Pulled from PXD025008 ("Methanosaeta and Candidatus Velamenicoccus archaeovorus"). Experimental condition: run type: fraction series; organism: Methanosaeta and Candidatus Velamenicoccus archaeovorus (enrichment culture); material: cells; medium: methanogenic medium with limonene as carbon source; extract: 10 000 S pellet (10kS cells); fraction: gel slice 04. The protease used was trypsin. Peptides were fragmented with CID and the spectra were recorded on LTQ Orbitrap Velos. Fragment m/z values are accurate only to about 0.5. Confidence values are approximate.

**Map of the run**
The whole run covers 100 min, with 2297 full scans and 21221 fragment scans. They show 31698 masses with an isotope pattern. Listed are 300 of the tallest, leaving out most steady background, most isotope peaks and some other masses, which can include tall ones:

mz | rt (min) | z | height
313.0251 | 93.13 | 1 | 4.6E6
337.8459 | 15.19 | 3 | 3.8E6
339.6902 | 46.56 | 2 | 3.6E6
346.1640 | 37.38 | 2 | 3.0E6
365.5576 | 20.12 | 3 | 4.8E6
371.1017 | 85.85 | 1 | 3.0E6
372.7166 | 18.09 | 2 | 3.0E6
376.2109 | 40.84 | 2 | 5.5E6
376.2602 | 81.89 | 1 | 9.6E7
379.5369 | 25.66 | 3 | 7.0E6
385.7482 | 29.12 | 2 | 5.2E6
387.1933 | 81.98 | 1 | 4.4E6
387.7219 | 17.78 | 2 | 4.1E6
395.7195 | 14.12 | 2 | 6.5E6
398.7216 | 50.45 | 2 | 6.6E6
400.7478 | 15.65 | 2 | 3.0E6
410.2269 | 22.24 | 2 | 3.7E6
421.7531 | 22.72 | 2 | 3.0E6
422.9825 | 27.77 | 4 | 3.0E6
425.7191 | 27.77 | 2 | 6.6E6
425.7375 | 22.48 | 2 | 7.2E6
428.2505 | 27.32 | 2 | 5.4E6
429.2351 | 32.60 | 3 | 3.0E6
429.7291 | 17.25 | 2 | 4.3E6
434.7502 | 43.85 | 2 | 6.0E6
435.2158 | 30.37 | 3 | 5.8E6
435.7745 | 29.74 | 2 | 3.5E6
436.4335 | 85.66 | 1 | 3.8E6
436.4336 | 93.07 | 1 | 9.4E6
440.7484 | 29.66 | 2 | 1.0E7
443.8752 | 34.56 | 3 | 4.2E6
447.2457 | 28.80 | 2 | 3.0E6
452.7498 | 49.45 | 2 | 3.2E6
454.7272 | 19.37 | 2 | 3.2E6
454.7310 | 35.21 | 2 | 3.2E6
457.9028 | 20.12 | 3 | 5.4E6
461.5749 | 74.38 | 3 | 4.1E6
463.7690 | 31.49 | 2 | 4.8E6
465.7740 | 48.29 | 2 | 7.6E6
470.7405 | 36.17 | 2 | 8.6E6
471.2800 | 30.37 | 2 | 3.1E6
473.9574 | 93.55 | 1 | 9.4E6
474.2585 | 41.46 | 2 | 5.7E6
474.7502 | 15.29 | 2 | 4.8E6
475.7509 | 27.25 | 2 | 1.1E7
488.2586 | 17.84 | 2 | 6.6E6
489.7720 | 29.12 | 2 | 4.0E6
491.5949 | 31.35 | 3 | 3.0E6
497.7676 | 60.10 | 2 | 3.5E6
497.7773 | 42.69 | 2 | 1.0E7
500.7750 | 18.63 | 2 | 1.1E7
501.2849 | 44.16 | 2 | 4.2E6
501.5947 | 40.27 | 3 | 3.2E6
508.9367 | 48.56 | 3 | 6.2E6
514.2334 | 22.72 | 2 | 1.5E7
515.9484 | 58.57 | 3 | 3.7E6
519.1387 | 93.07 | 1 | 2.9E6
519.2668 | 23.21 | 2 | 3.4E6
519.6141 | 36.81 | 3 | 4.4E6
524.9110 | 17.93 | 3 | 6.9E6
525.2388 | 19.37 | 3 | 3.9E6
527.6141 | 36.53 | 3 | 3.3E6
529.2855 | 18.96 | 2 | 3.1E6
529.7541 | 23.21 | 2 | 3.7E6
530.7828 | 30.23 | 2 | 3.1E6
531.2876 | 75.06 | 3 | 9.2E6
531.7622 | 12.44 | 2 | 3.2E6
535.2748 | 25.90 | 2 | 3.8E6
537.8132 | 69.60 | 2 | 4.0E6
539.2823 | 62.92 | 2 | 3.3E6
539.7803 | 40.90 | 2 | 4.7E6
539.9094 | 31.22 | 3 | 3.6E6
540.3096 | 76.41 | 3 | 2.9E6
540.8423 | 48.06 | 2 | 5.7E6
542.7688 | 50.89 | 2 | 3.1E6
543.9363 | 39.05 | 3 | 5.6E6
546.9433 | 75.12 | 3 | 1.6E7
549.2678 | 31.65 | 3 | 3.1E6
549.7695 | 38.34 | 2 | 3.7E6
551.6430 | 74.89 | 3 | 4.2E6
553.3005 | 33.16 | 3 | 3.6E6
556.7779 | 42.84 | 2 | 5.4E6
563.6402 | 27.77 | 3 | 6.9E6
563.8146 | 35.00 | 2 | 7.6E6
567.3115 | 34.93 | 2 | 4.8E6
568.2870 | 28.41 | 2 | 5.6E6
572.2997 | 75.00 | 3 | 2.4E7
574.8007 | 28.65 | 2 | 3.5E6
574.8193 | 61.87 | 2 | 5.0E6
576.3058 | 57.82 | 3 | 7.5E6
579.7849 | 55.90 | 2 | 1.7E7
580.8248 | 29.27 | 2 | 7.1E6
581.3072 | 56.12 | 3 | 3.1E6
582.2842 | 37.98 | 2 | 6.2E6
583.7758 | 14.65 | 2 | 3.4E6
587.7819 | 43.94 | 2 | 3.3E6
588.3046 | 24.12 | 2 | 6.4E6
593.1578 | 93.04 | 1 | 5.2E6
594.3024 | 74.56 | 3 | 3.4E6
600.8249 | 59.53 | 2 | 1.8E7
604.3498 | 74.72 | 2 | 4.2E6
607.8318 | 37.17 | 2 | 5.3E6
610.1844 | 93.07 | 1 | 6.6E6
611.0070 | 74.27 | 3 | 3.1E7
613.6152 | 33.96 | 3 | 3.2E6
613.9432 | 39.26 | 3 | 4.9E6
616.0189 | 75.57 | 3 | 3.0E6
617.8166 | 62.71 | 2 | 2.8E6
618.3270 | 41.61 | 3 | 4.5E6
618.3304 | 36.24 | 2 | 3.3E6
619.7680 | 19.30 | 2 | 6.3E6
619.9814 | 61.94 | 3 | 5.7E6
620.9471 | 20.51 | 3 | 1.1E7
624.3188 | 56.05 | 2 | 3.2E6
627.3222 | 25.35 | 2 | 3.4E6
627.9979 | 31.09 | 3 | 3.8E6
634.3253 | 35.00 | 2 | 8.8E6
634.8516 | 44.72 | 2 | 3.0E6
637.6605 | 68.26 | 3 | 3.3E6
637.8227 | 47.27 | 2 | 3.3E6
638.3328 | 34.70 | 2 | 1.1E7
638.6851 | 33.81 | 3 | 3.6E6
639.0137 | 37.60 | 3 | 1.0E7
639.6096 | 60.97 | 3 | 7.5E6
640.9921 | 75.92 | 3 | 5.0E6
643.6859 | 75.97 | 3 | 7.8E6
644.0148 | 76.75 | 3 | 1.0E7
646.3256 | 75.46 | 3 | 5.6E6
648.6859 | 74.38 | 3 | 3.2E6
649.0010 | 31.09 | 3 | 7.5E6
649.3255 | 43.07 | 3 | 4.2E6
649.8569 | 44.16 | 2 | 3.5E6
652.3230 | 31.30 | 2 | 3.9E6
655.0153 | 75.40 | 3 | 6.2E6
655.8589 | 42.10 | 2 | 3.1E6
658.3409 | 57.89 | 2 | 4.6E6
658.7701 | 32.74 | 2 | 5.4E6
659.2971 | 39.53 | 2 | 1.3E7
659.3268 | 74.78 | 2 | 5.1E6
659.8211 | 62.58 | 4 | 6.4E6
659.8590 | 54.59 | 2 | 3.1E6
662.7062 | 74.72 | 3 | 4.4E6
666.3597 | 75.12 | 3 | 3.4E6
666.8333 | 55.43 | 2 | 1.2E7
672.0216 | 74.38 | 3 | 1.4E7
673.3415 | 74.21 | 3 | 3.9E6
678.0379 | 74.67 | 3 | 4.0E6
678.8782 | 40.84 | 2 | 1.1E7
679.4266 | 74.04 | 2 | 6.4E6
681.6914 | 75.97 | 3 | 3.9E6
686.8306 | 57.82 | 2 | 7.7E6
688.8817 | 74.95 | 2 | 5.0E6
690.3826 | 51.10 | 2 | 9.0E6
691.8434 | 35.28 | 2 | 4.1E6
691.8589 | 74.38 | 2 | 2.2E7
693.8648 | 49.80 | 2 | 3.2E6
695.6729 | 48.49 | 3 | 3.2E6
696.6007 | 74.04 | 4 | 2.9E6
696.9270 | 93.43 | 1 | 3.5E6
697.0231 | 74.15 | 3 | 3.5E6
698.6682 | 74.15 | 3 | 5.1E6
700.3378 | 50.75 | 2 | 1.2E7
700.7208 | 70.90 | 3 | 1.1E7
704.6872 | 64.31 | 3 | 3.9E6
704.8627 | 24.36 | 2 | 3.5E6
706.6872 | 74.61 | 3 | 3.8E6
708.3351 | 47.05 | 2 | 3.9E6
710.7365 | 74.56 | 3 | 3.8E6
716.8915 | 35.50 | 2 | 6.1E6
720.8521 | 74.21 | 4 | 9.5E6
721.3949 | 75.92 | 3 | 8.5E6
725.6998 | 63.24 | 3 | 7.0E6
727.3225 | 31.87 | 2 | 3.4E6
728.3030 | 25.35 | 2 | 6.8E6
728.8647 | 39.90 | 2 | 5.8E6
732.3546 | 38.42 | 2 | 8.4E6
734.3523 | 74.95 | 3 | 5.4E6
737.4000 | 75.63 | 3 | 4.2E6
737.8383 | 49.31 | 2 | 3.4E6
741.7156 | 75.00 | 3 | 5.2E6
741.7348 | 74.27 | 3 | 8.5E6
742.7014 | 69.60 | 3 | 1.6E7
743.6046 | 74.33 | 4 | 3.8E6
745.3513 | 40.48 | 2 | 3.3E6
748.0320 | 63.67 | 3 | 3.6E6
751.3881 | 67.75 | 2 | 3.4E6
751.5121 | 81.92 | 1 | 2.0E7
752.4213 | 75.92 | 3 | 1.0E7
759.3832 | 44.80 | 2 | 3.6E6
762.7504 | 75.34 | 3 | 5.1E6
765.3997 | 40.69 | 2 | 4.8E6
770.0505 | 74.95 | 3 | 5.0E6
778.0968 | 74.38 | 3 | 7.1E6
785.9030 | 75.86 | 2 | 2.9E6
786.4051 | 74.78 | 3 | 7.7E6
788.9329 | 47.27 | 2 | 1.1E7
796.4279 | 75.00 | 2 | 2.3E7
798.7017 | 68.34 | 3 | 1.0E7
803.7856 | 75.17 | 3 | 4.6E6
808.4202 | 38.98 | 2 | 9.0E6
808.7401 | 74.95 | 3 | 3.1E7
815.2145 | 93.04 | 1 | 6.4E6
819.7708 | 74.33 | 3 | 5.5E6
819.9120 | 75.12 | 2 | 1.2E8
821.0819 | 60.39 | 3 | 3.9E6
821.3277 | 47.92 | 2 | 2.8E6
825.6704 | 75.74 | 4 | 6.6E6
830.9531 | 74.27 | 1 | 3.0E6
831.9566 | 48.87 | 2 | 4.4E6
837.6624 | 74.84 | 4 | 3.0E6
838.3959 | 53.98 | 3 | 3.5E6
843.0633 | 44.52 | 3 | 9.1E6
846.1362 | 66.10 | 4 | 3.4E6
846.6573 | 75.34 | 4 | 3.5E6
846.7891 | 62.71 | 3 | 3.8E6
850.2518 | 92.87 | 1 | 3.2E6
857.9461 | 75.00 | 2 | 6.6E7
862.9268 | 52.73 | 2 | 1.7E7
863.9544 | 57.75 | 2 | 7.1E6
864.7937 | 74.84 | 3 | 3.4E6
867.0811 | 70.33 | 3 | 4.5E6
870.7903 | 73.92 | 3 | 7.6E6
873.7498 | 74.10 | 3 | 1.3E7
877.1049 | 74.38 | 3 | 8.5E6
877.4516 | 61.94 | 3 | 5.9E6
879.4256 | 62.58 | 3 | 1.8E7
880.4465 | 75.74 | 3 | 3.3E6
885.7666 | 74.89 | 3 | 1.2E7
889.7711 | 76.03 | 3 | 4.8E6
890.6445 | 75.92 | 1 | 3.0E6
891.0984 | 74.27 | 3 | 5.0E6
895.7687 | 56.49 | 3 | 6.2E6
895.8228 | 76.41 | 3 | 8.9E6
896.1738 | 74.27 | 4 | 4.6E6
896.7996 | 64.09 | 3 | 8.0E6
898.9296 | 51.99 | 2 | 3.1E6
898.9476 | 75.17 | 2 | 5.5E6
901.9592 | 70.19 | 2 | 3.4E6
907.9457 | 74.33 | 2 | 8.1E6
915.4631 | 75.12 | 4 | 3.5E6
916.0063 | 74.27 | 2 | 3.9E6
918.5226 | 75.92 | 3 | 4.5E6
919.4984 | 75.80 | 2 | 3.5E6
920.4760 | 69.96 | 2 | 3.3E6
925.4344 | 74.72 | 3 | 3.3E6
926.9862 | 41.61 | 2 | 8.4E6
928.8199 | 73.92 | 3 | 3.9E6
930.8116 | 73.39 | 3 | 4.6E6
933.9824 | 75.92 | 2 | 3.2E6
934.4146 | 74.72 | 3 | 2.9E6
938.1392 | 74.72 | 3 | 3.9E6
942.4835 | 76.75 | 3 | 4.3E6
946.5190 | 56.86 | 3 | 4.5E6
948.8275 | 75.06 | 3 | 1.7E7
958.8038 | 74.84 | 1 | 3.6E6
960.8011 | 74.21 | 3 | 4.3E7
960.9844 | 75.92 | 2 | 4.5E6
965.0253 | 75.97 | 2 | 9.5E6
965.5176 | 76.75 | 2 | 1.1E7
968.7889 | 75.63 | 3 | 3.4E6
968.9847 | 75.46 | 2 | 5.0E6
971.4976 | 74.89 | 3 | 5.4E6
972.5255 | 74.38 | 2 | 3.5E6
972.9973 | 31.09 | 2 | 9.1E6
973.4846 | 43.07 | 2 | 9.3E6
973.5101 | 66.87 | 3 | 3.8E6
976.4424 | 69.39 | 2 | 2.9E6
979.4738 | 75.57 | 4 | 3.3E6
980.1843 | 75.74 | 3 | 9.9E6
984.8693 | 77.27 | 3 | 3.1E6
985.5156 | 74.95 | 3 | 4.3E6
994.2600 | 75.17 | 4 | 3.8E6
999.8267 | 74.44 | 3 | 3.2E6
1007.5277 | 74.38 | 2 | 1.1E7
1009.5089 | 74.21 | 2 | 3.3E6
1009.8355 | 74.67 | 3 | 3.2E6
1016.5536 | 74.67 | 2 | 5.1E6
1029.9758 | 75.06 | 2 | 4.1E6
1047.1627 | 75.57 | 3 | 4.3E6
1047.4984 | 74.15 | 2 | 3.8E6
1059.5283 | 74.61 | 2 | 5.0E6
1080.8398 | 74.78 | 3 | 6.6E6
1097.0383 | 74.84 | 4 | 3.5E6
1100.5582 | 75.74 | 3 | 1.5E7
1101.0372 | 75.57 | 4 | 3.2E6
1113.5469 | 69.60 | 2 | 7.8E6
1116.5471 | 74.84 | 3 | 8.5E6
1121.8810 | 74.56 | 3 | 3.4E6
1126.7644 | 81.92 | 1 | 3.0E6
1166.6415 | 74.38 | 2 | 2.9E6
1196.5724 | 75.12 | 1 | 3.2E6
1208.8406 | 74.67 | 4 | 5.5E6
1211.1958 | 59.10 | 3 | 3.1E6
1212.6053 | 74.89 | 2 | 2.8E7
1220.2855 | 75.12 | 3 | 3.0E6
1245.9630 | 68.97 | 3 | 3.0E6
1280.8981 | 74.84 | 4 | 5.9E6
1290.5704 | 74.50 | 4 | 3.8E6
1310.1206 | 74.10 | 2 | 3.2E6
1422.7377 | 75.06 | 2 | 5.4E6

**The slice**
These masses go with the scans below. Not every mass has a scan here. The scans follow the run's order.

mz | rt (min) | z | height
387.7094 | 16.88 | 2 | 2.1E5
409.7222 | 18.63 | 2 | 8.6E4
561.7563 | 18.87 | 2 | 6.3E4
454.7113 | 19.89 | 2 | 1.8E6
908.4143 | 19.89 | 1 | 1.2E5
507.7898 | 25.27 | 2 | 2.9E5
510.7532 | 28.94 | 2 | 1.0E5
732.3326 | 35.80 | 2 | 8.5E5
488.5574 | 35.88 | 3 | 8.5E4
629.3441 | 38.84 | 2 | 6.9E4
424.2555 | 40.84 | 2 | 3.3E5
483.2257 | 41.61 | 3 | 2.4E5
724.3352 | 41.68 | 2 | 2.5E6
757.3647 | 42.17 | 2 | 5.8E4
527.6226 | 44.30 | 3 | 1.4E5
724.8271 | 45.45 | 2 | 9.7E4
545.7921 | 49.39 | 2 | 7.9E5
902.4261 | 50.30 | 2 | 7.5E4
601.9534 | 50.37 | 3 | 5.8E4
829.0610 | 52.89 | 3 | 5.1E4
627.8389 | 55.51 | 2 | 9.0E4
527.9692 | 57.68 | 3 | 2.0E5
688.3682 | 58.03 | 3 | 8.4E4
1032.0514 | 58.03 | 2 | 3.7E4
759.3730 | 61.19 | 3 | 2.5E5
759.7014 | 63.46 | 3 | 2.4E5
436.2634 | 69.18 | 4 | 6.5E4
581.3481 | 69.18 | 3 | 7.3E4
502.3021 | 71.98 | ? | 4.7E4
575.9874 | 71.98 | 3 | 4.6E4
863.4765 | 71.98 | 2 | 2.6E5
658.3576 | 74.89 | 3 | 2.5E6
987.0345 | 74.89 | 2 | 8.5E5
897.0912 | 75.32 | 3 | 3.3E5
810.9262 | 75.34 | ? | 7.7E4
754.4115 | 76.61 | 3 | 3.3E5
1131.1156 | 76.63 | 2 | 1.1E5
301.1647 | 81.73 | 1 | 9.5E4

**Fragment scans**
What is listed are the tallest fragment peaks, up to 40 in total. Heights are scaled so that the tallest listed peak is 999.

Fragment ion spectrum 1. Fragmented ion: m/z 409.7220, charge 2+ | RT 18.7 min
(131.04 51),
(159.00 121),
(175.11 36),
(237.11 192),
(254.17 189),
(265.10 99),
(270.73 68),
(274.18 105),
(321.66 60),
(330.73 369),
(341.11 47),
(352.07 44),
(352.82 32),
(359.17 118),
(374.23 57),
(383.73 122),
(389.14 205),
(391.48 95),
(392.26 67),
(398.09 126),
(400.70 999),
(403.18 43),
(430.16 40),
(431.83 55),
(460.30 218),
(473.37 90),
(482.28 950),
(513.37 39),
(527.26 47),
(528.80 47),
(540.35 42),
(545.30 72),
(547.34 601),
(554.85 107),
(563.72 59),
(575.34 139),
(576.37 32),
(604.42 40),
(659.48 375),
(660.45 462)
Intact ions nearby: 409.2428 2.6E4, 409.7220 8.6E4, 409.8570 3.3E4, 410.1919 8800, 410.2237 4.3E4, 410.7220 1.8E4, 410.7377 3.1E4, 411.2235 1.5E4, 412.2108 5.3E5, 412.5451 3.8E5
Best candidate: ASLSADVR
Confidence: 99%
Matched peaks:
175.11 y1
274.18 y2
389.14 y3
460.30 y4
547.34 y5
660.45 y6
330.73 y6++
374.23 y7++
159.00 b2
359.17 b4
430.16 b5
545.30 b6
254.17 b3-H2O
341.11 b4-H2O
527.26 b6-H2O
131.04 a2
400.70 precursor-H2O++

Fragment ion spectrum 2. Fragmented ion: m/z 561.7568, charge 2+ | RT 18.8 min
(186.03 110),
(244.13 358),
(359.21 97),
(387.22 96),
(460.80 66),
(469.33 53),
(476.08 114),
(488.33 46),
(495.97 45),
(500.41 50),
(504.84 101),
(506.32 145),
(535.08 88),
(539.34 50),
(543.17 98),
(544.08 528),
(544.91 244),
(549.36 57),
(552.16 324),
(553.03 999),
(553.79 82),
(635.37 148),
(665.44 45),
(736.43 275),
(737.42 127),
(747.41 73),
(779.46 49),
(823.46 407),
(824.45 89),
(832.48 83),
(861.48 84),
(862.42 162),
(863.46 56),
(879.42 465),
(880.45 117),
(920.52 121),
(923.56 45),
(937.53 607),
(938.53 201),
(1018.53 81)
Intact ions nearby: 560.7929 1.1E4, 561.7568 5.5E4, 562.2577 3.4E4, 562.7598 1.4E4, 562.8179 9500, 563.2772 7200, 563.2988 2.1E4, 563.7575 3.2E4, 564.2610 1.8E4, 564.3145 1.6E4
Best candidate: NANSTEFDPK
Confidence: 99%
Matched peaks:
244.13 y2
359.21 y3
506.32 y4
635.37 y5
736.43 y6
823.46 y7
937.53 y8
469.33 y8++
504.84 y9++
186.03 b2
387.22 b4
879.42 b8
920.52 y8-NH3
495.97 y9-H2O++
747.41 b7-NH3
861.48 b8-H2O
862.42 b8-NH3
553.03 precursor-H2O++
737.42 y6 iso1
824.45 y7 iso1
863.46 b8-NH3 iso1
880.45 b8 iso1
938.53 y8 iso1

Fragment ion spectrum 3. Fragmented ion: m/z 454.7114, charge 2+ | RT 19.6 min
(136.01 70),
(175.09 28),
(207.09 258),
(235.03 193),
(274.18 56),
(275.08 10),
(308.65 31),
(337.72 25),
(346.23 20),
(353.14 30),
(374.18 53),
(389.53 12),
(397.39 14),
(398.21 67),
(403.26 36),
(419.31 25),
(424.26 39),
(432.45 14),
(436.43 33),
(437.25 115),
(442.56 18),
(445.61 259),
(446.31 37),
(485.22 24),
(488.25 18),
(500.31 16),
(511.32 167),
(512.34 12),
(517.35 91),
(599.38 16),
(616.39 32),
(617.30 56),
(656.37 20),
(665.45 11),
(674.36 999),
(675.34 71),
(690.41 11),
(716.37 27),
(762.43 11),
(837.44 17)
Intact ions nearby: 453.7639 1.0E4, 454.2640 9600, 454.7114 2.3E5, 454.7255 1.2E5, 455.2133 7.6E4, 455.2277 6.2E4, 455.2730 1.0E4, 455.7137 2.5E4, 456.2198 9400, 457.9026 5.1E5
Best candidate: AYYSYNK
Confidence: 99%
Matched peaks:
424.26 y3
511.32 y4
674.36 y5
337.72 y5++
419.31 y6++
235.03 b2
398.21 b3
485.22 b4
656.37 y5-H2O
207.09 a2
445.61 precursor-H2O++
136.01 imm Y
512.34 y4 iso1
675.34 y5 iso1

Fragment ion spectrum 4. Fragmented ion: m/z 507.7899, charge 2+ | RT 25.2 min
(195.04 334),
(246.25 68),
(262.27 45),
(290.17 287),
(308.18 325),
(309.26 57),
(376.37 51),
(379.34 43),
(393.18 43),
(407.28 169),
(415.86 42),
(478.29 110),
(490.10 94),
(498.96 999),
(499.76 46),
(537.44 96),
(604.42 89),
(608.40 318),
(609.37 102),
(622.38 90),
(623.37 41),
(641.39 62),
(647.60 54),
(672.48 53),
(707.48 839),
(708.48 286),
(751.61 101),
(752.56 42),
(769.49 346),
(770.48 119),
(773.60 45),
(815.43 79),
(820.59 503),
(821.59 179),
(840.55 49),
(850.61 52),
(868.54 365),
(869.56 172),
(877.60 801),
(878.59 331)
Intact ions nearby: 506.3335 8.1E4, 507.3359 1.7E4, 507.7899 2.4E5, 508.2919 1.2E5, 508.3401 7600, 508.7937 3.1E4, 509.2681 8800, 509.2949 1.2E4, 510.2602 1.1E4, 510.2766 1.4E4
Best candidate: HGIVAGSFVK
Confidence: 99%
Matched peaks:
246.25 y2
393.18 y3
537.44 y5
608.40 y6
707.48 y7
820.59 y8
877.60 y9
195.04 b2
308.18 b3
407.28 b4
478.29 b5
622.38 b7
769.49 b8
868.54 b9
290.17 b3-H2O
604.42 b7-H2O
850.61 b9-H2O
379.34 a4
840.55 a9
498.96 precursor-H2O++
609.37 y6 iso1
623.37 b7 iso1
708.48 y7 iso1
770.48 b8 iso1
821.59 y8 iso1
869.56 b9 iso1
878.59 y9 iso1

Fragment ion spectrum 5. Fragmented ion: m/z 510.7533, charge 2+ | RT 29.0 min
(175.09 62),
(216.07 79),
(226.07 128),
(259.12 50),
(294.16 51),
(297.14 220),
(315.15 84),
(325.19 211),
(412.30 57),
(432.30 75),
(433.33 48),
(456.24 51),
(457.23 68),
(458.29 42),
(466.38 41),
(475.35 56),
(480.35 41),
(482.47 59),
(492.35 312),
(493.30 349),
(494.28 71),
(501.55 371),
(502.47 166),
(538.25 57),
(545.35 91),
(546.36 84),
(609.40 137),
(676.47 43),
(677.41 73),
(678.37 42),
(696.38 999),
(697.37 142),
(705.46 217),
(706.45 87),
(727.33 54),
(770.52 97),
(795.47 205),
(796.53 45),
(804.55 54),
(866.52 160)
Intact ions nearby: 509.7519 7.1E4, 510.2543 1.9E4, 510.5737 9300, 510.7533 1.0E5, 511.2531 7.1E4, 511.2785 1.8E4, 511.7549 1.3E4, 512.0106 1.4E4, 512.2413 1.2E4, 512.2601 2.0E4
Best candidate: GPAVSADEFK
Confidence: 99%
Matched peaks:
294.16 y2
538.25 y4
609.40 y5
696.38 y6
795.47 y7
866.52 y8
482.47 y9++
226.07 b3
325.19 b4
412.30 b5
727.33 b8
501.55 precursor-H2O++
697.37 y6 iso1
796.53 y7 iso1

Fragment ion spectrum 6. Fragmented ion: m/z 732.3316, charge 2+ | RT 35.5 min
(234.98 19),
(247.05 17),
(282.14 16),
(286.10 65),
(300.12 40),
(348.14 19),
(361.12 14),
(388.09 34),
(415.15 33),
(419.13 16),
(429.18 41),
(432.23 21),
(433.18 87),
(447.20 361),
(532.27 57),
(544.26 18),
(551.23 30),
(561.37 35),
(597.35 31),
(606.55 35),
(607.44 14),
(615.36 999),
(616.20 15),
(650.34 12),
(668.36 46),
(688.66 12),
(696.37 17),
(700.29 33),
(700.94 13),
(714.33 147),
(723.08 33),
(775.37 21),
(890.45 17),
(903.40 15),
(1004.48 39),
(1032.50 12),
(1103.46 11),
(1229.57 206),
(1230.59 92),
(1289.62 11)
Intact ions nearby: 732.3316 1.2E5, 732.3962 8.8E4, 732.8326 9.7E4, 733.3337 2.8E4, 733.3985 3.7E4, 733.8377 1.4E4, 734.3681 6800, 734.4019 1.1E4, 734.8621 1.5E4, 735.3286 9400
Best candidate: SM[+15.9949]PQNDTIEAWR
Confidence: 99%
Matched peaks:
432.23 y3
561.37 y4
775.37 y6
388.09 y6++
1004.48 y8
1229.57 y10
615.36 y10++
903.40 b8
1103.46 b10
415.15 y3-NH3
1230.59 y10 iso1

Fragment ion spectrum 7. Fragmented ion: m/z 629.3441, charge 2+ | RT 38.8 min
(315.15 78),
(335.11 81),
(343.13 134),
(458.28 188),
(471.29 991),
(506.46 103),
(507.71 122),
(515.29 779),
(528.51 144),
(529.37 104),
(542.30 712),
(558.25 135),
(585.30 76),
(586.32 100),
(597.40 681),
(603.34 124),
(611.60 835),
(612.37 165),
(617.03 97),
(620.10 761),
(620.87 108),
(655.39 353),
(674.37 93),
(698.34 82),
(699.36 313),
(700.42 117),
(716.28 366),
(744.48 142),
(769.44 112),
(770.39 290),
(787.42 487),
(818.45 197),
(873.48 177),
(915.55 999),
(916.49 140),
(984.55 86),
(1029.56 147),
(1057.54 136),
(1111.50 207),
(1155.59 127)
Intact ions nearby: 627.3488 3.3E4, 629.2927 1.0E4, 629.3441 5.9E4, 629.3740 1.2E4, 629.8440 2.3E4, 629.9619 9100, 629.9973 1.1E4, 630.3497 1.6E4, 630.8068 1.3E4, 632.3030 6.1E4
Best candidate: LDNPYLAPQVK
Confidence: 99%
Matched peaks:
471.29 y4
542.30 y5
655.39 y6
818.45 y7
915.55 y8
458.28 y8++
1029.56 y9
515.29 y9++
343.13 b3
603.34 b5
716.28 b6
787.42 b7
1111.50 b10
585.30 b5-H2O
586.32 b5-NH3
698.34 b6-H2O
699.36 b6-NH3
769.44 b7-H2O
770.39 b7-NH3
315.15 a3
620.10 precursor-H2O++
700.42 b6-NH3 iso1
916.49 y8 iso1

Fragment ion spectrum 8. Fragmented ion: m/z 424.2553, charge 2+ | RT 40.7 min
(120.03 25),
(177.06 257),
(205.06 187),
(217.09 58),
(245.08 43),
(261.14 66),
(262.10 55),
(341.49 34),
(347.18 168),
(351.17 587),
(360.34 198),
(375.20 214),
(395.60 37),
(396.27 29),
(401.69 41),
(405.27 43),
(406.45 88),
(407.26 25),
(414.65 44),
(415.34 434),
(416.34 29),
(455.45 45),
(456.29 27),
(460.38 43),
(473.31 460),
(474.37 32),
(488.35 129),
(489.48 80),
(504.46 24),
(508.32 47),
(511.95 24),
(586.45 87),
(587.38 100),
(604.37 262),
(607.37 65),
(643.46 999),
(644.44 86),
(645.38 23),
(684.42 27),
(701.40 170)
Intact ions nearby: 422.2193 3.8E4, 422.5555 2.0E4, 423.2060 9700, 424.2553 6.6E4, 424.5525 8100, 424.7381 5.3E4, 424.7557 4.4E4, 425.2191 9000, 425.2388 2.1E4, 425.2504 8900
Best candidate: GFGILVNK
Confidence: 99%
Matched peaks:
261.14 y2
360.34 y3
473.31 y4
586.45 y5
643.46 y6
205.06 b2
262.10 b3
375.20 b4
488.35 b5
587.38 b6
701.40 b7
684.42 b7-NH3
177.06 a2
347.18 a4
460.38 a5
415.34 precursor-H2O++
120.03 imm F
474.37 y4 iso1
644.44 y6 iso1

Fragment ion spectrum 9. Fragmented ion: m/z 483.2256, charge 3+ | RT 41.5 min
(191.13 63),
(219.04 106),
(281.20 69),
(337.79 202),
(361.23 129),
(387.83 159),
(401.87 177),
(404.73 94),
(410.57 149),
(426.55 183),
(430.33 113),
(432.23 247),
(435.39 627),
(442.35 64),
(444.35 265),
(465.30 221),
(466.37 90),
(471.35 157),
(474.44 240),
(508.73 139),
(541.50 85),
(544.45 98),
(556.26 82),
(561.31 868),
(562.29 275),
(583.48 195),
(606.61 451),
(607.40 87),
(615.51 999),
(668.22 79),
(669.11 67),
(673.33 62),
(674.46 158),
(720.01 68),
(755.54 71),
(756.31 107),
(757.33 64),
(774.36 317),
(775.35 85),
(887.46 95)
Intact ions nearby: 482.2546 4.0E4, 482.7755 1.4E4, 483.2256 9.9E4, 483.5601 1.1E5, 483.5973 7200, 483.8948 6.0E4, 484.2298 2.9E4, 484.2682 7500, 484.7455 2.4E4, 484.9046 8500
Against scan 6, the neutral mass is about 15.99 Da lighter. The peaks in common include that scan's y3, y4 and y10++. Shifted by that mass: that scan's b8 to 887.46.
Best candidate: SMPQNDTIEAWR
Confidence: 99%
Matched peaks:
361.23 y2
432.23 y3
561.31 y4
281.20 y4++
674.46 y5
615.51 y10++
219.04 b2
673.33 b6
774.36 b7
387.83 b7++
887.46 b8
508.73 b9++
544.45 b10++
756.31 b7-H2O
435.39 b8-H2O++
191.13 a2
444.35 b8++ or b4
562.29 y4 iso1

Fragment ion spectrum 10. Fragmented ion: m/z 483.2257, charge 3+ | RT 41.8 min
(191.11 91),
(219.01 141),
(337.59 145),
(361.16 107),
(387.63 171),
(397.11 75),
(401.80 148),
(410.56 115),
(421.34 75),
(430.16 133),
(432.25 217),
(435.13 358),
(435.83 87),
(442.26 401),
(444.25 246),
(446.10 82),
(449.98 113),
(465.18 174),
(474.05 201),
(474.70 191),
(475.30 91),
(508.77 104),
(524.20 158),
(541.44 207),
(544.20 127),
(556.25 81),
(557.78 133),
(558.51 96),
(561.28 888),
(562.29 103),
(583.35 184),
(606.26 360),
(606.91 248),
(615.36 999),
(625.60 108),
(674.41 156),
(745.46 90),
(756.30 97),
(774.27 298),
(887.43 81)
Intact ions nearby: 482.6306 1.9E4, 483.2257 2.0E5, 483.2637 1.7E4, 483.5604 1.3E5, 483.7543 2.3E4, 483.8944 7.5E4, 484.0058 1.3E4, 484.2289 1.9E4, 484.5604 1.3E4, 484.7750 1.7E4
The same precursor as scan 9 and at about the same time. Recurring here: scan 9's b7++, b8, b9++, y2, y3, y4, y5 and y10++.
Best candidate: SMPQNDTIEAWR
Confidence: 99%
Matched peaks:
361.16 y2
432.25 y3
561.28 y4
674.41 y5
615.36 y10++
219.01 b2
774.27 b7
387.63 b7++
887.43 b8
508.77 b9++
557.78 y9-H2O++
606.26 y10-H2O++
756.30 b7-H2O
435.13 b8-H2O++
191.11 a2
444.25 b4 or b8++
544.20 b10++ or y4-NH3
562.29 y4 iso1

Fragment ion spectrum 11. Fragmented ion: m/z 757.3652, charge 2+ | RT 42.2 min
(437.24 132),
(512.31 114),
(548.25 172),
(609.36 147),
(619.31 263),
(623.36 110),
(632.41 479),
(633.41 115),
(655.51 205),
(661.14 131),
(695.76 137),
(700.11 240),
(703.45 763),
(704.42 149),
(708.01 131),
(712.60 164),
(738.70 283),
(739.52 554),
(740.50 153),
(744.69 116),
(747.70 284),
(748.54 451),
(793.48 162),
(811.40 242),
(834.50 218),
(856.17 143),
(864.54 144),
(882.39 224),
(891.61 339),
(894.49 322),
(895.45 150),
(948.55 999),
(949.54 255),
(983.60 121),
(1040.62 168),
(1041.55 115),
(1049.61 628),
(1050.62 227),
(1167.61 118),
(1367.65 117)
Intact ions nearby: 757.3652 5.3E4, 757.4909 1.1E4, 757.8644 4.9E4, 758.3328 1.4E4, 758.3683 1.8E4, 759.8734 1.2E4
Best candidate: VSDYTGGMAGDITVK
Confidence: 99%
Matched peaks:
632.41 y6
703.45 y7
834.50 y8
891.61 y9
948.55 y10
1049.61 y11
708.01 y14++
623.36 b6
811.40 b8
882.39 b9
1167.61 b12
1367.65 b14
655.51 y13-H2O++
548.25 b5-H2O
437.24 a4
748.54 precursor-H2O++
633.41 y6 iso1
704.42 y7 iso1
949.54 y10 iso1
1050.62 y11 iso1

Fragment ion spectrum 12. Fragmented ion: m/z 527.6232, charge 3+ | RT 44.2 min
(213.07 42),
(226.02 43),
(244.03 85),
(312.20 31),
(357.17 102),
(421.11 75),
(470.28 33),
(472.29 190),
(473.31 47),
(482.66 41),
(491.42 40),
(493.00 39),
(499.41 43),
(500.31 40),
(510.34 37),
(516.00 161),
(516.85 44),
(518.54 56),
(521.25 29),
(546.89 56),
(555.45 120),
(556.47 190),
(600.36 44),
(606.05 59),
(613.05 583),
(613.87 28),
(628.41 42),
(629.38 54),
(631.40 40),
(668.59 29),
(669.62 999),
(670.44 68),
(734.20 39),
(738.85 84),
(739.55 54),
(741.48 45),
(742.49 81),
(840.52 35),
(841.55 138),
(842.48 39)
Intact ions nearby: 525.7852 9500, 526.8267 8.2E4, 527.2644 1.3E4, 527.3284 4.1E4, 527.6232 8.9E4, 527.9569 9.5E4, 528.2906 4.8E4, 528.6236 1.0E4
Best candidate: NEILFHAGVQPLSR
Confidence: 99%
Matched peaks:
472.29 y4
556.47 y10++
613.05 y11++
669.62 y12++
734.20 y13++
244.03 b2
357.17 b3
470.28 b4
491.42 b9++
555.45 b10++
226.02 b2-H2O
473.31 y4 iso1

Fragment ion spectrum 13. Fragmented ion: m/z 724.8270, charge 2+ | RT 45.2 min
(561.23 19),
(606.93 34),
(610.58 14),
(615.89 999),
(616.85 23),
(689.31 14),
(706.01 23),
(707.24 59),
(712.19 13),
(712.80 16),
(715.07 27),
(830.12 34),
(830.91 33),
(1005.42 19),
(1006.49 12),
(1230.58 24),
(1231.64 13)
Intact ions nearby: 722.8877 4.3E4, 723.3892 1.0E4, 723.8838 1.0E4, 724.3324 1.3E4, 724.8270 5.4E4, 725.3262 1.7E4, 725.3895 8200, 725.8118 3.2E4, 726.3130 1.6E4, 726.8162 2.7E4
Best candidate: SMPQN[+0.9840]DTIEAWR
Confidence: 60%
Matched peaks:
561.23 y4
1230.58 y10
615.89 y10++
606.93 y10-H2O++
1231.64 y10 iso1

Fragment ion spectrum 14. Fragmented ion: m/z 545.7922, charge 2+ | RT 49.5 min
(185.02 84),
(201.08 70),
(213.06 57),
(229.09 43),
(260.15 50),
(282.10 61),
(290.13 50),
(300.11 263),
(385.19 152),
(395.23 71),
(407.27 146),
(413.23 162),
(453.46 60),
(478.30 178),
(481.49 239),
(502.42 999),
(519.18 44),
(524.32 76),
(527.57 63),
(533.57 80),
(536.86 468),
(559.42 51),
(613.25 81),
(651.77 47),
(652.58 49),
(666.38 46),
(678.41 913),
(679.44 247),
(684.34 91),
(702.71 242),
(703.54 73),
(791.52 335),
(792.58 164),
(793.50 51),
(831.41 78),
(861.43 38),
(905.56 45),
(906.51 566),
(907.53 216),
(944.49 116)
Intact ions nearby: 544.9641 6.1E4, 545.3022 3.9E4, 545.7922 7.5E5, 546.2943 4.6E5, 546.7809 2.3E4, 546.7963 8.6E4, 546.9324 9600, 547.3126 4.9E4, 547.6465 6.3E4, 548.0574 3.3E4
Best candidate: SPDLEAAFIK
Confidence: 99%
Matched peaks:
260.15 y2
407.27 y3
478.30 y4
678.41 y6
791.52 y7
906.51 y8
502.42 y9++
185.02 b2
300.11 b3
413.23 b4
613.25 b6
684.34 b7
831.41 b8
944.49 b9
282.10 b3-H2O
395.23 b4-H2O
524.32 b5-H2O
666.38 b7-H2O
385.19 a4
536.86 precursor-H2O++
679.44 y6 iso1
792.58 y7 iso1
907.53 y8 iso1

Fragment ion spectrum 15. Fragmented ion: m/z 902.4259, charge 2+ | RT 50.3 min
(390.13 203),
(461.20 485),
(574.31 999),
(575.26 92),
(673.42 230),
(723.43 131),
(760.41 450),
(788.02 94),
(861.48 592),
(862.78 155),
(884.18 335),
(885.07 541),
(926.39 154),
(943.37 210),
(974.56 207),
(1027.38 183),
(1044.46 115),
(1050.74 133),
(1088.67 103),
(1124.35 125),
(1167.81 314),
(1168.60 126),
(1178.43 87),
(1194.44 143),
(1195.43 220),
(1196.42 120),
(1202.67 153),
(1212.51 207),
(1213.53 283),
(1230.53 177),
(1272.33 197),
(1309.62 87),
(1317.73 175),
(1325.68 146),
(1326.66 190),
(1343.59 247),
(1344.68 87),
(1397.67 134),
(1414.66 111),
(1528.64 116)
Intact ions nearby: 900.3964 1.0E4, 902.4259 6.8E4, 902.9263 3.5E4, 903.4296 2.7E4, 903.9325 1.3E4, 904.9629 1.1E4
Best candidate: DNEQDNNLTSVLANTR
Confidence: 99%
Matched peaks:
390.13 y3
461.20 y4
574.31 y5
673.42 y6
760.41 y7
861.48 y8
974.56 y9
1088.67 y10
1202.67 y11
1317.73 y12
723.43 y13++
788.02 y14++
943.37 b8
1044.46 b9
1230.53 b11
1343.59 b12
1414.66 b13
1528.64 b14
926.39 b8-NH3
1027.38 b9-NH3
1212.51 b11-H2O
1213.53 b11-NH3
1325.68 b12-H2O
1326.66 b12-NH3
1397.67 b13-NH3
575.26 y5 iso1
1344.68 b12 iso1

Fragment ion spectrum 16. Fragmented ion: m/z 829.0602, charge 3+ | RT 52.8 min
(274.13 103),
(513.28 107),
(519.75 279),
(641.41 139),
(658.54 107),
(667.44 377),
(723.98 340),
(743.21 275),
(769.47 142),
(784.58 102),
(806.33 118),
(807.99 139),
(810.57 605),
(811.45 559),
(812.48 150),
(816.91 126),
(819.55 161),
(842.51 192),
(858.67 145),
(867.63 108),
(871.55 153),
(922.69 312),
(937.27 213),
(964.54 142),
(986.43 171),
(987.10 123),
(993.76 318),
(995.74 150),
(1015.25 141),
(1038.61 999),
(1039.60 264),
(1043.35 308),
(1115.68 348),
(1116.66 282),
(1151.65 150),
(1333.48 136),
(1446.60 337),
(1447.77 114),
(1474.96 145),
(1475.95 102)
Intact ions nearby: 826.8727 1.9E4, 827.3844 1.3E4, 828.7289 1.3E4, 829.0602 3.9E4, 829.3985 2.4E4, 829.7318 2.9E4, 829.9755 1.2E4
Best candidate: not identified

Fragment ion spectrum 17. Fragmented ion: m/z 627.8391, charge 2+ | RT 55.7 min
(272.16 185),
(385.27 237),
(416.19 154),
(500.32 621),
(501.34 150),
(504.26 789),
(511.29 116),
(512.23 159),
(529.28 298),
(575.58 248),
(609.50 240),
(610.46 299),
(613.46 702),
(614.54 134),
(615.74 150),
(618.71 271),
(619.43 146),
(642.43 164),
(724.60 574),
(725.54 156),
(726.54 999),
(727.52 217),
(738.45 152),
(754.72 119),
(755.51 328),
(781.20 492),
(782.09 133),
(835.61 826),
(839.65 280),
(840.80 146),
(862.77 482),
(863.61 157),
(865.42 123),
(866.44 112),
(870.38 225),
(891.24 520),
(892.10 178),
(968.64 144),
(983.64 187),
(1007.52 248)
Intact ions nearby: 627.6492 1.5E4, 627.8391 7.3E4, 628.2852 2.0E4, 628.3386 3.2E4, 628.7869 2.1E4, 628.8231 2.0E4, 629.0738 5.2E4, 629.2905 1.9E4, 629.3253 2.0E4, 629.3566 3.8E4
Best candidate: NGDEILIDLPR
Confidence: 99%
Matched peaks:
272.16 y2
385.27 y3
500.32 y4
613.46 y5
726.54 y6
839.65 y7
968.64 y8
416.19 b4
529.28 b5
642.43 b6
755.51 b7
870.38 b8
983.64 b9
511.29 b5-H2O
512.23 b5-NH3
738.45 b7-NH3
501.34 y4 iso1
614.54 y5 iso1
727.52 y6 iso1
840.80 y7 iso1

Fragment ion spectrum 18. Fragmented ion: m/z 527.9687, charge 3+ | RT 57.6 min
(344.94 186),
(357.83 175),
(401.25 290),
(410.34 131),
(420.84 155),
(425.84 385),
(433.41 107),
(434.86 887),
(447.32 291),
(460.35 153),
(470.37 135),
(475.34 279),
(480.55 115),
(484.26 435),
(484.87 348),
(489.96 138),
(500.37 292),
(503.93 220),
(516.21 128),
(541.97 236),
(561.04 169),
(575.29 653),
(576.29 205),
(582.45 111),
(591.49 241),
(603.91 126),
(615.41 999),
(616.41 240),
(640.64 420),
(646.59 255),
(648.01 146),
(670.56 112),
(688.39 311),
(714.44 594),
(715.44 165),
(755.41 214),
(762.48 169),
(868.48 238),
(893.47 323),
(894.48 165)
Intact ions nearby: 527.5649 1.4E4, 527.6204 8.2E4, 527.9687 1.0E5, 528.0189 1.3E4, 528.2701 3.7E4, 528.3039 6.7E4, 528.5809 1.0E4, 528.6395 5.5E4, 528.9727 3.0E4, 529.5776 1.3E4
Best candidate: LERDPGSIVDVIIR
Confidence: 99%
Matched peaks:
401.25 y3
500.37 y4
615.41 y5
714.44 y6
357.83 y6++
670.56 y12++
755.41 b7
868.48 b8
434.86 b8++
484.26 b9++
541.97 b10++
591.49 b11++
648.01 b12++
425.84 b8-H2O++
475.34 b9-H2O++
582.45 b11-H2O++
616.41 y5 iso1
715.44 y6 iso1

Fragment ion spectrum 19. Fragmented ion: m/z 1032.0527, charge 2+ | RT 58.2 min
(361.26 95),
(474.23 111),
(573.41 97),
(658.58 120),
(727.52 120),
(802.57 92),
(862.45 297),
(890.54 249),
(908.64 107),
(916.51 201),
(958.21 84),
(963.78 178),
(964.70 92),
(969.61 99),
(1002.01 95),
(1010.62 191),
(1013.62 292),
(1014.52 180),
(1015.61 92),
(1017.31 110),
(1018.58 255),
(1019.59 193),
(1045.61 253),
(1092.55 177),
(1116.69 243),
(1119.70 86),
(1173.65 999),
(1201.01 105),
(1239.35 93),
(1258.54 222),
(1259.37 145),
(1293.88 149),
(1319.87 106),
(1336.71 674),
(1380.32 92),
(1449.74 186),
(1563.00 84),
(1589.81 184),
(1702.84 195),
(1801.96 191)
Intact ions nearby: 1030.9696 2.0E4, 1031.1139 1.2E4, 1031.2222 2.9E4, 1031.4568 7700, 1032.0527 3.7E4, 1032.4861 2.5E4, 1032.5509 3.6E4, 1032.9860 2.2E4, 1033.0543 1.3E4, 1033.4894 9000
Best candidate: VC[+71.0371]VQLLYGAENTQVIVSR
Confidence: 99%
Matched peaks:
361.26 y3
474.23 y4
573.41 y5
802.57 y7
916.51 y8
1045.61 y9
1116.69 y10
1173.65 y11
1336.71 y12
1449.74 y13
1563.00 y14
727.52 b6
890.54 b7
1018.58 b9
1589.81 b14
1702.84 b15
1801.96 b16
862.45 a7
1019.59 b9 iso1

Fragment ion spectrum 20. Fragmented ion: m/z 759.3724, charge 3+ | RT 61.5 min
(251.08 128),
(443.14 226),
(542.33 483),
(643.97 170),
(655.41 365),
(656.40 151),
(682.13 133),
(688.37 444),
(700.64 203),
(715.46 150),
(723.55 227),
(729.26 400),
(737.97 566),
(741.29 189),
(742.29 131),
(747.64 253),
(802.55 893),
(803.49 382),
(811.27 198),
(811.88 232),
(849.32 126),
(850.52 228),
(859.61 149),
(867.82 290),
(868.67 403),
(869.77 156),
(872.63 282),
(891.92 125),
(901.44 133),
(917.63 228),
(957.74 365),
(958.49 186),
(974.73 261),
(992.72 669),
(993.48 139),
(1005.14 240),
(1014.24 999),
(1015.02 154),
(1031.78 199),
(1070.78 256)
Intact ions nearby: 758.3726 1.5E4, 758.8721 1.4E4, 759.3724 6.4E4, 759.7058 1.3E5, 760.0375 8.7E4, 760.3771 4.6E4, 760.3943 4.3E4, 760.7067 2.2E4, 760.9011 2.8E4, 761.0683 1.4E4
Best candidate: VDNGFDNDIRNDVFIVNPGR
Confidence: 99%
Matched peaks:
443.14 y4
542.33 y5
655.41 y6
802.55 y7
901.44 y8
643.97 y11++
700.64 y12++
872.63 y15++
1031.78 y18++
737.97 b13++
811.27 b14++
867.82 b15++
917.63 b16++
1014.24 b18-H2O++
849.32 a8
688.37 b12++ or y18+++
974.73 y17++ or b17++
656.40 y6 iso1
803.49 y7 iso1

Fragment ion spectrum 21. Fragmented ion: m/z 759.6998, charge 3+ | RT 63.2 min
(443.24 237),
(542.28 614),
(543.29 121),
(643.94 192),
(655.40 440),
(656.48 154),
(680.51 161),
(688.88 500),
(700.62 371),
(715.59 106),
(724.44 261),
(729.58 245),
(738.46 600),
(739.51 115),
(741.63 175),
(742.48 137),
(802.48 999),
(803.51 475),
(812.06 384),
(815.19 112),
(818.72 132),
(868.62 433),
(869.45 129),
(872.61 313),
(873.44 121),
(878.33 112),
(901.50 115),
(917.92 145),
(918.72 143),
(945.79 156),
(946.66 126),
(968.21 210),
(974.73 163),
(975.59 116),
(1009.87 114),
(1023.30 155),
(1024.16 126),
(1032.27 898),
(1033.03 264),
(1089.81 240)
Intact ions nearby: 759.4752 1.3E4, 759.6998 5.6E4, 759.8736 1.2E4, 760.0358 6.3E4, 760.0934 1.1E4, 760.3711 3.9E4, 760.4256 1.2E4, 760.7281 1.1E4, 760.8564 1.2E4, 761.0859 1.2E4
Relative to scan 20, this peptide measures about 0.98 Da heavier. Recurring here: scan 20's y5, y6, y7, y8, y11++, y12++, y15++ and y18++.
Best candidate: VDN[+0.9840]GFDNDIRNDVFIVNPGR
Confidence: 85%
Not ruled out: VDNGFDN[+0.9840]DIRNDVFIVNPGR (5%)
Matched peaks under the best match:
443.24 y4
542.28 y5
655.40 y6
802.48 y7
901.50 y8
643.94 y11++
700.62 y12++
815.19 y14++
872.61 y15++
974.73 y17++
1032.27 y18++
1089.81 y19++
878.33 b8
688.88 b12++
738.46 b13++
812.06 b14++
868.62 b15++
917.92 b16++
543.29 y5 iso1
656.48 y6 iso1
803.51 y7 iso1

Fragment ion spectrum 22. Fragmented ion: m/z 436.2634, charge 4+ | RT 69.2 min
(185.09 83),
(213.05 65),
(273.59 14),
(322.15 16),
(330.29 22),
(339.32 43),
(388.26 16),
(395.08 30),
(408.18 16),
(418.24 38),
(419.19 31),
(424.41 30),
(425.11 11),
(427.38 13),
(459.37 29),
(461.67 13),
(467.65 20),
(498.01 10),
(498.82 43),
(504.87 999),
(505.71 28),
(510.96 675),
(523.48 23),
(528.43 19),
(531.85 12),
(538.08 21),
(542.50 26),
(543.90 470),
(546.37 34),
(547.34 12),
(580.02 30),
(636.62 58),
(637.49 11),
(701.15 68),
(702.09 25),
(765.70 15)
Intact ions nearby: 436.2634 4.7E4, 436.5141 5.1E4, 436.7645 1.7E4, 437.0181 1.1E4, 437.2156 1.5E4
Best candidate: LVEEIIKEELSALKK
Confidence: 99%
Matched peaks:
546.37 y5
330.29 y6++
395.08 y7++
523.48 y9++
580.02 y10++
636.62 y11++
701.15 y12++
510.96 y13+++
543.90 y14+++
213.05 b2
542.50 b9++
504.87 y13-H2O+++
185.09 a2
547.34 y5 iso1

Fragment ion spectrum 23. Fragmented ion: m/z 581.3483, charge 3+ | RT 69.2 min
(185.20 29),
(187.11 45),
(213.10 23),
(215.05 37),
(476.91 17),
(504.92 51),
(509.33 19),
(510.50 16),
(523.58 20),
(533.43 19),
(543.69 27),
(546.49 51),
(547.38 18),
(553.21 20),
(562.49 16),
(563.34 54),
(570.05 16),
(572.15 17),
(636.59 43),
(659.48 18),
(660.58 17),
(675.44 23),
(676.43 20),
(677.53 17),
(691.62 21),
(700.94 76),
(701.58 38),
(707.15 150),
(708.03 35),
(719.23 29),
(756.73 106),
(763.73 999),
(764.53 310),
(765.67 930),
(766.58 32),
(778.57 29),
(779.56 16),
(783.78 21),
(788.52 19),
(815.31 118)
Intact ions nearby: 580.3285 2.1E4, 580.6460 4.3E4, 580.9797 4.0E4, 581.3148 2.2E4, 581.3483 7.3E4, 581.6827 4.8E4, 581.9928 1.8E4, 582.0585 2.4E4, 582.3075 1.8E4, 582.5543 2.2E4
Same neutral mass as scan 22, at another charge and at about the same time. Recurring here: that scan's b2, y5, y11++ and y12++.
Best candidate: LVEEIIKEELSALKK
Confidence: 99%
Matched peaks:
546.49 y5
788.52 y7
636.59 y11++
700.94 y12++
765.67 y13++
815.31 y14++
213.10 b2
756.73 y13-H2O++
185.20 a2
547.38 y5 iso1

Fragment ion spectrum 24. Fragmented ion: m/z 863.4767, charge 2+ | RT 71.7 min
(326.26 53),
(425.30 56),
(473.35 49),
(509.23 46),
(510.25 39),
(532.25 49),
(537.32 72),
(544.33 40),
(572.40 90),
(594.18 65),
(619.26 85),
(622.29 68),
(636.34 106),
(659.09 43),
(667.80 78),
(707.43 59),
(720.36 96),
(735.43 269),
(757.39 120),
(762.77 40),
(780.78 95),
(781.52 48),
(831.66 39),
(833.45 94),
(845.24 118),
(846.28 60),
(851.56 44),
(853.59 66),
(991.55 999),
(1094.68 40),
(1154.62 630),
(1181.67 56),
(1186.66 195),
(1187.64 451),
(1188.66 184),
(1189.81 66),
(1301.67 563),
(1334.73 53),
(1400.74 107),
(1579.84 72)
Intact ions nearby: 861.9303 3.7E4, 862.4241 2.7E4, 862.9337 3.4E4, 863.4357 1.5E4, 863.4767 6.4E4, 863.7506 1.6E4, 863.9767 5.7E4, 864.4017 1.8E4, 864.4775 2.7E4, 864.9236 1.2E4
Best candidate: LVLVFYPQDYELVK
Confidence: 90%
Matched peaks:
991.55 y8
1154.62 y9
1301.67 y10
1400.74 y11
757.39 y12++
326.26 b3
425.30 b4
572.40 b5
735.43 b6
1579.84 b13
544.33 a5
707.43 a6

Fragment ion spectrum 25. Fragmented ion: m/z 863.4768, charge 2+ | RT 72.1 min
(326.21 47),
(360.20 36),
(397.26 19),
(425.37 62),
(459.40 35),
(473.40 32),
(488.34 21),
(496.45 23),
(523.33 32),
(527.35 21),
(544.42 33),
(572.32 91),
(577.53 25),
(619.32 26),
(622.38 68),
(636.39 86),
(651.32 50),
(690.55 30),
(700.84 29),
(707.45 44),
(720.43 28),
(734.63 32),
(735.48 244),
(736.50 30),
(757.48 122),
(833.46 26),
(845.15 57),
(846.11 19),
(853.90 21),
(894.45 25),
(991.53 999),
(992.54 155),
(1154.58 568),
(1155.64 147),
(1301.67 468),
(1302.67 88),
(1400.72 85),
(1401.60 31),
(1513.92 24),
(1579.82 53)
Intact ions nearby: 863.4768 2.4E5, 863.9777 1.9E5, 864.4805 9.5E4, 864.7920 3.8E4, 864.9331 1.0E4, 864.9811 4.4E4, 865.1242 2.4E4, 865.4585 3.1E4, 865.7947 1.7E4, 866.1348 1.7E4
Same precursor as scan 24 and at about the same time. The peaks in common include scan 24's b5, b6, b13, y8, y9, y10, y11 and y12++.
Best candidate: LVLVFYPQDYELVK
Confidence: 99%
Matched peaks:
488.34 y4
894.45 y7
991.53 y8
496.45 y8++
1154.58 y9
1301.67 y10
1400.72 y11
700.84 y11++
1513.92 y12
757.48 y12++
326.21 b3
425.37 b4
572.32 b5
735.48 b6
1579.82 b13
397.26 a4
544.42 a5
707.45 a6
736.50 b6 iso1
992.54 y8 iso1
1155.64 y9 iso1
1302.67 y10 iso1
1401.60 y11 iso1

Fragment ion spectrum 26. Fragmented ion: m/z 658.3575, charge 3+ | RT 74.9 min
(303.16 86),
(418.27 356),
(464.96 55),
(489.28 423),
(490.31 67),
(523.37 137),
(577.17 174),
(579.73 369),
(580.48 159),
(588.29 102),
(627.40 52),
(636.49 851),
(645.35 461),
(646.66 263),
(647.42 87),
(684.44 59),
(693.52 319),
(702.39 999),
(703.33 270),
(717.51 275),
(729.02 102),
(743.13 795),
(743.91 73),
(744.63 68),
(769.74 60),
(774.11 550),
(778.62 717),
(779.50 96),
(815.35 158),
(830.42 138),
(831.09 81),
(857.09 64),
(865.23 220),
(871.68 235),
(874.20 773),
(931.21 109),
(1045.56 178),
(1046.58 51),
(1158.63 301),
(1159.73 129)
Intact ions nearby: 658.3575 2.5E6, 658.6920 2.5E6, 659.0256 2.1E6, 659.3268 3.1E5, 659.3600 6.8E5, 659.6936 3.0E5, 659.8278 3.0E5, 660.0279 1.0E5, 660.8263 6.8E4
Best candidate: IFLNTQAWALLGGVADAGR
Confidence: 99%
Matched peaks:
303.16 y3
418.27 y4
489.28 y5
588.29 y6
645.35 y7
702.39 y8
815.35 y9
464.96 y10++
857.09 y17++
717.51 b6
1045.56 b9
523.37 b9++
1158.63 b10
579.73 b10++
636.49 b11++
693.52 b13++
743.13 b14++
778.62 b15++
871.68 b17++
769.74 b15-H2O++
490.31 y5 iso1
703.33 y8 iso1
1046.58 b9 iso1
1159.73 b10 iso1

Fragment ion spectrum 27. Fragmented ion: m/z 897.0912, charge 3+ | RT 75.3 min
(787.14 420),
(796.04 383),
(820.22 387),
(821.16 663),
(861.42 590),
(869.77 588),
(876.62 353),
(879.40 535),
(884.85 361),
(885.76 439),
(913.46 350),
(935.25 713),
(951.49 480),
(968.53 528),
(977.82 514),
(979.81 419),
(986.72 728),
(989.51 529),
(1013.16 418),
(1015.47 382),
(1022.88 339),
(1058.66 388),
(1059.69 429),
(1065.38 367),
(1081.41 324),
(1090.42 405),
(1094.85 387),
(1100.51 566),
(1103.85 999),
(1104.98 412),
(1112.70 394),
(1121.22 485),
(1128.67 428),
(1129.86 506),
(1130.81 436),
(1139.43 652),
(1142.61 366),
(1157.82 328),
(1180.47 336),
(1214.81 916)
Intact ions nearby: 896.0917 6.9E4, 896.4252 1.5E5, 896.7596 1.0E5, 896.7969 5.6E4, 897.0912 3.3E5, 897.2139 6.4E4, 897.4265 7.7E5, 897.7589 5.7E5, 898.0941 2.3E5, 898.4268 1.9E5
Best candidate: IAEVASFFSFGTNDLTQM[+15.9949]TFGFSR
Confidence: 90%
Matched peaks:
861.42 y7
989.51 y8
1090.42 y9
796.04 y14++
869.77 y15++
986.72 y17++
1112.70 b20++
1214.81 b22++

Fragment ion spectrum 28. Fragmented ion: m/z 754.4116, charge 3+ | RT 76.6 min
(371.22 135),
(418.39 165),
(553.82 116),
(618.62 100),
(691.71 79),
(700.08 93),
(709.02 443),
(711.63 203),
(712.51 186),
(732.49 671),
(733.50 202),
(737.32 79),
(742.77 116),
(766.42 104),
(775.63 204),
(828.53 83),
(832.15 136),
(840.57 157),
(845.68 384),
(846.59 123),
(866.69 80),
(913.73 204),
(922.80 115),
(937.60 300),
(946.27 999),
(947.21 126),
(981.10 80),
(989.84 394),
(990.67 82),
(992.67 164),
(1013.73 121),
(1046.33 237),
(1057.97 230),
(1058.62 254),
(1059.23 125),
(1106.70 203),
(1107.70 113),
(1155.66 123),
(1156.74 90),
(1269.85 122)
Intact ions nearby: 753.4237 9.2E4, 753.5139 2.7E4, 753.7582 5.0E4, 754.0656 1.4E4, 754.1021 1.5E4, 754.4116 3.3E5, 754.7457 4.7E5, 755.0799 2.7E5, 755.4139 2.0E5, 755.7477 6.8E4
Best candidate: GLLSPMLQDTVNFINSLSLAK
Confidence: 99%
Matched peaks:
418.39 y4
618.62 y6
732.49 y7
845.68 y8
992.67 y9
1106.70 y10
553.82 y10++
711.63 y13++
775.63 y14++
832.15 y15++
946.27 y17++
989.84 y18++
1046.33 y19++
371.22 b4
840.57 b8
1155.66 b11
1269.85 b12
709.02 b13++
922.80 b17++
828.53 y8-NH3
937.60 b9-H2O
700.08 b13-H2O++
913.73 b17-H2O++
1013.73 b19-H2O++
733.50 y7 iso1
846.59 y8 iso1
1107.70 y10 iso1
1156.74 b11 iso1

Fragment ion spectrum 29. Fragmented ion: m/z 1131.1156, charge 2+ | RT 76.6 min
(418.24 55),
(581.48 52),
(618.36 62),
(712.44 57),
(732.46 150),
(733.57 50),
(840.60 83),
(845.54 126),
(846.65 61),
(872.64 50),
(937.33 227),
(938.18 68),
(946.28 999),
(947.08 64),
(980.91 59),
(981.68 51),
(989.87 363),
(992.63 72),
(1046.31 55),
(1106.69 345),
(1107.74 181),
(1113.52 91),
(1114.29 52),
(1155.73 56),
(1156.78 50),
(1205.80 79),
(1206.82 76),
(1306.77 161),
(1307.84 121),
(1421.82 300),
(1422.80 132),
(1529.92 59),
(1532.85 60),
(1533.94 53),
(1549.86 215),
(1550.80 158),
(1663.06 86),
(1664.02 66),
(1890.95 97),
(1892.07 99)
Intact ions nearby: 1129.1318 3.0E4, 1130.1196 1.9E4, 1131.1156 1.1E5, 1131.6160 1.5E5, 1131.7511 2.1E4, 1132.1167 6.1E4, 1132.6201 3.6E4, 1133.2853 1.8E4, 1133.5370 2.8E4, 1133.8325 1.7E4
Same neutral mass as scan 28, in a different charge state and at about the same time. Shared peaks include scan 28's y6, y7, y8, y9, y10, y17++, y18++ and y19++.
Best candidate: GLLSPMLQDTVNFINSLSLAK
Confidence: 99%
Matched peaks:
418.24 y4
618.36 y6
732.46 y7
845.54 y8
992.63 y9
1106.69 y10
1205.80 y11
1306.77 y12
1421.82 y13
1549.86 y14
1663.06 y15
1890.95 y17
946.28 y17++
989.87 y18++
1046.31 y19++
712.44 b7
840.60 b8
1155.73 b11
1529.92 b14
1532.85 y14-NH3
581.48 b6-H2O
937.33 y17-H2O++ or b9-H2O
733.57 y7 iso1
846.65 y8 iso1
1107.74 y10 iso1
1156.78 b11 iso1
1307.84 y12 iso1
1422.80 y13 iso1
1533.94 y14-NH3 iso1
1550.80 y14 iso1
1664.02 y15 iso1
1892.07 y17 iso1

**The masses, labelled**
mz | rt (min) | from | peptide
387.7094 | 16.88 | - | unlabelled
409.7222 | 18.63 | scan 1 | ASLSADVR
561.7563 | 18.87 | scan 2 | NANSTEFDPK
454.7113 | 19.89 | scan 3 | AYYSYNK
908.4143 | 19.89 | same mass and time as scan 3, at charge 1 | AYYSYNK
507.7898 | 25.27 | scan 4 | HGIVAGSFVK
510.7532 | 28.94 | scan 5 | GPAVSADEFK
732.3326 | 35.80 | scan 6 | SM[+15.9949]PQNDTIEAWR
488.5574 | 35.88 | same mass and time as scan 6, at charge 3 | SM[+15.9949]PQNDTIEAWR
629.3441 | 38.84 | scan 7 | LDNPYLAPQVK
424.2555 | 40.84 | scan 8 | GFGILVNK
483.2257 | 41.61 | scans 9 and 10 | SMPQNDTIEAWR
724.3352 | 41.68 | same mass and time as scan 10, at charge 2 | SMPQNDTIEAWR
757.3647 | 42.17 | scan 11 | VSDYTGGMAGDITVK
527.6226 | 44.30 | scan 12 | NEILFHAGVQPLSR
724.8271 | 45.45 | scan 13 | SMPQN[+0.9840]DTIEAWR (uncertain)
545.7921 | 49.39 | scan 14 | SPDLEAAFIK
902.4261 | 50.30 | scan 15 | DNEQDNNLTSVLANTR
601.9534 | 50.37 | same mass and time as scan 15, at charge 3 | DNEQDNNLTSVLANTR
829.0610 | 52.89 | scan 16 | unlabelled
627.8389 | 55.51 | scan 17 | NGDEILIDLPR
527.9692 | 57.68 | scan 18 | LERDPGSIVDVIIR
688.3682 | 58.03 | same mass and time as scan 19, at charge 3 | VC[+71.0371]VQLLYGAENTQVIVSR
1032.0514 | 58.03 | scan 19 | VC[+71.0371]VQLLYGAENTQVIVSR
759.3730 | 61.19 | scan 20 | VDNGFDNDIRNDVFIVNPGR
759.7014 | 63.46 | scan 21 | VDN[+0.9840]GFDNDIRNDVFIVNPGR (site uncertain)
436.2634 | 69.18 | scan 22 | LVEEIIKEELSALKK
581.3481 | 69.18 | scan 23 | LVEEIIKEELSALKK
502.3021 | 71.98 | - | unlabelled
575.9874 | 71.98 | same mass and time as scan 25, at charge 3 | LVLVFYPQDYELVK
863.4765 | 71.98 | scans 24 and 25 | LVLVFYPQDYELVK
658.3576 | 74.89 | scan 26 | IFLNTQAWALLGGVADAGR
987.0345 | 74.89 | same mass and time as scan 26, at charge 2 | IFLNTQAWALLGGVADAGR
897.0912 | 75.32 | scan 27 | IAEVASFFSFGTNDLTQM[+15.9949]TFGFSR
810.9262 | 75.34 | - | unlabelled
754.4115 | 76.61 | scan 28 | GLLSPMLQDTVNFINSLSLAK
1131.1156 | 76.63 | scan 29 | GLLSPMLQDTVNFINSLSLAK
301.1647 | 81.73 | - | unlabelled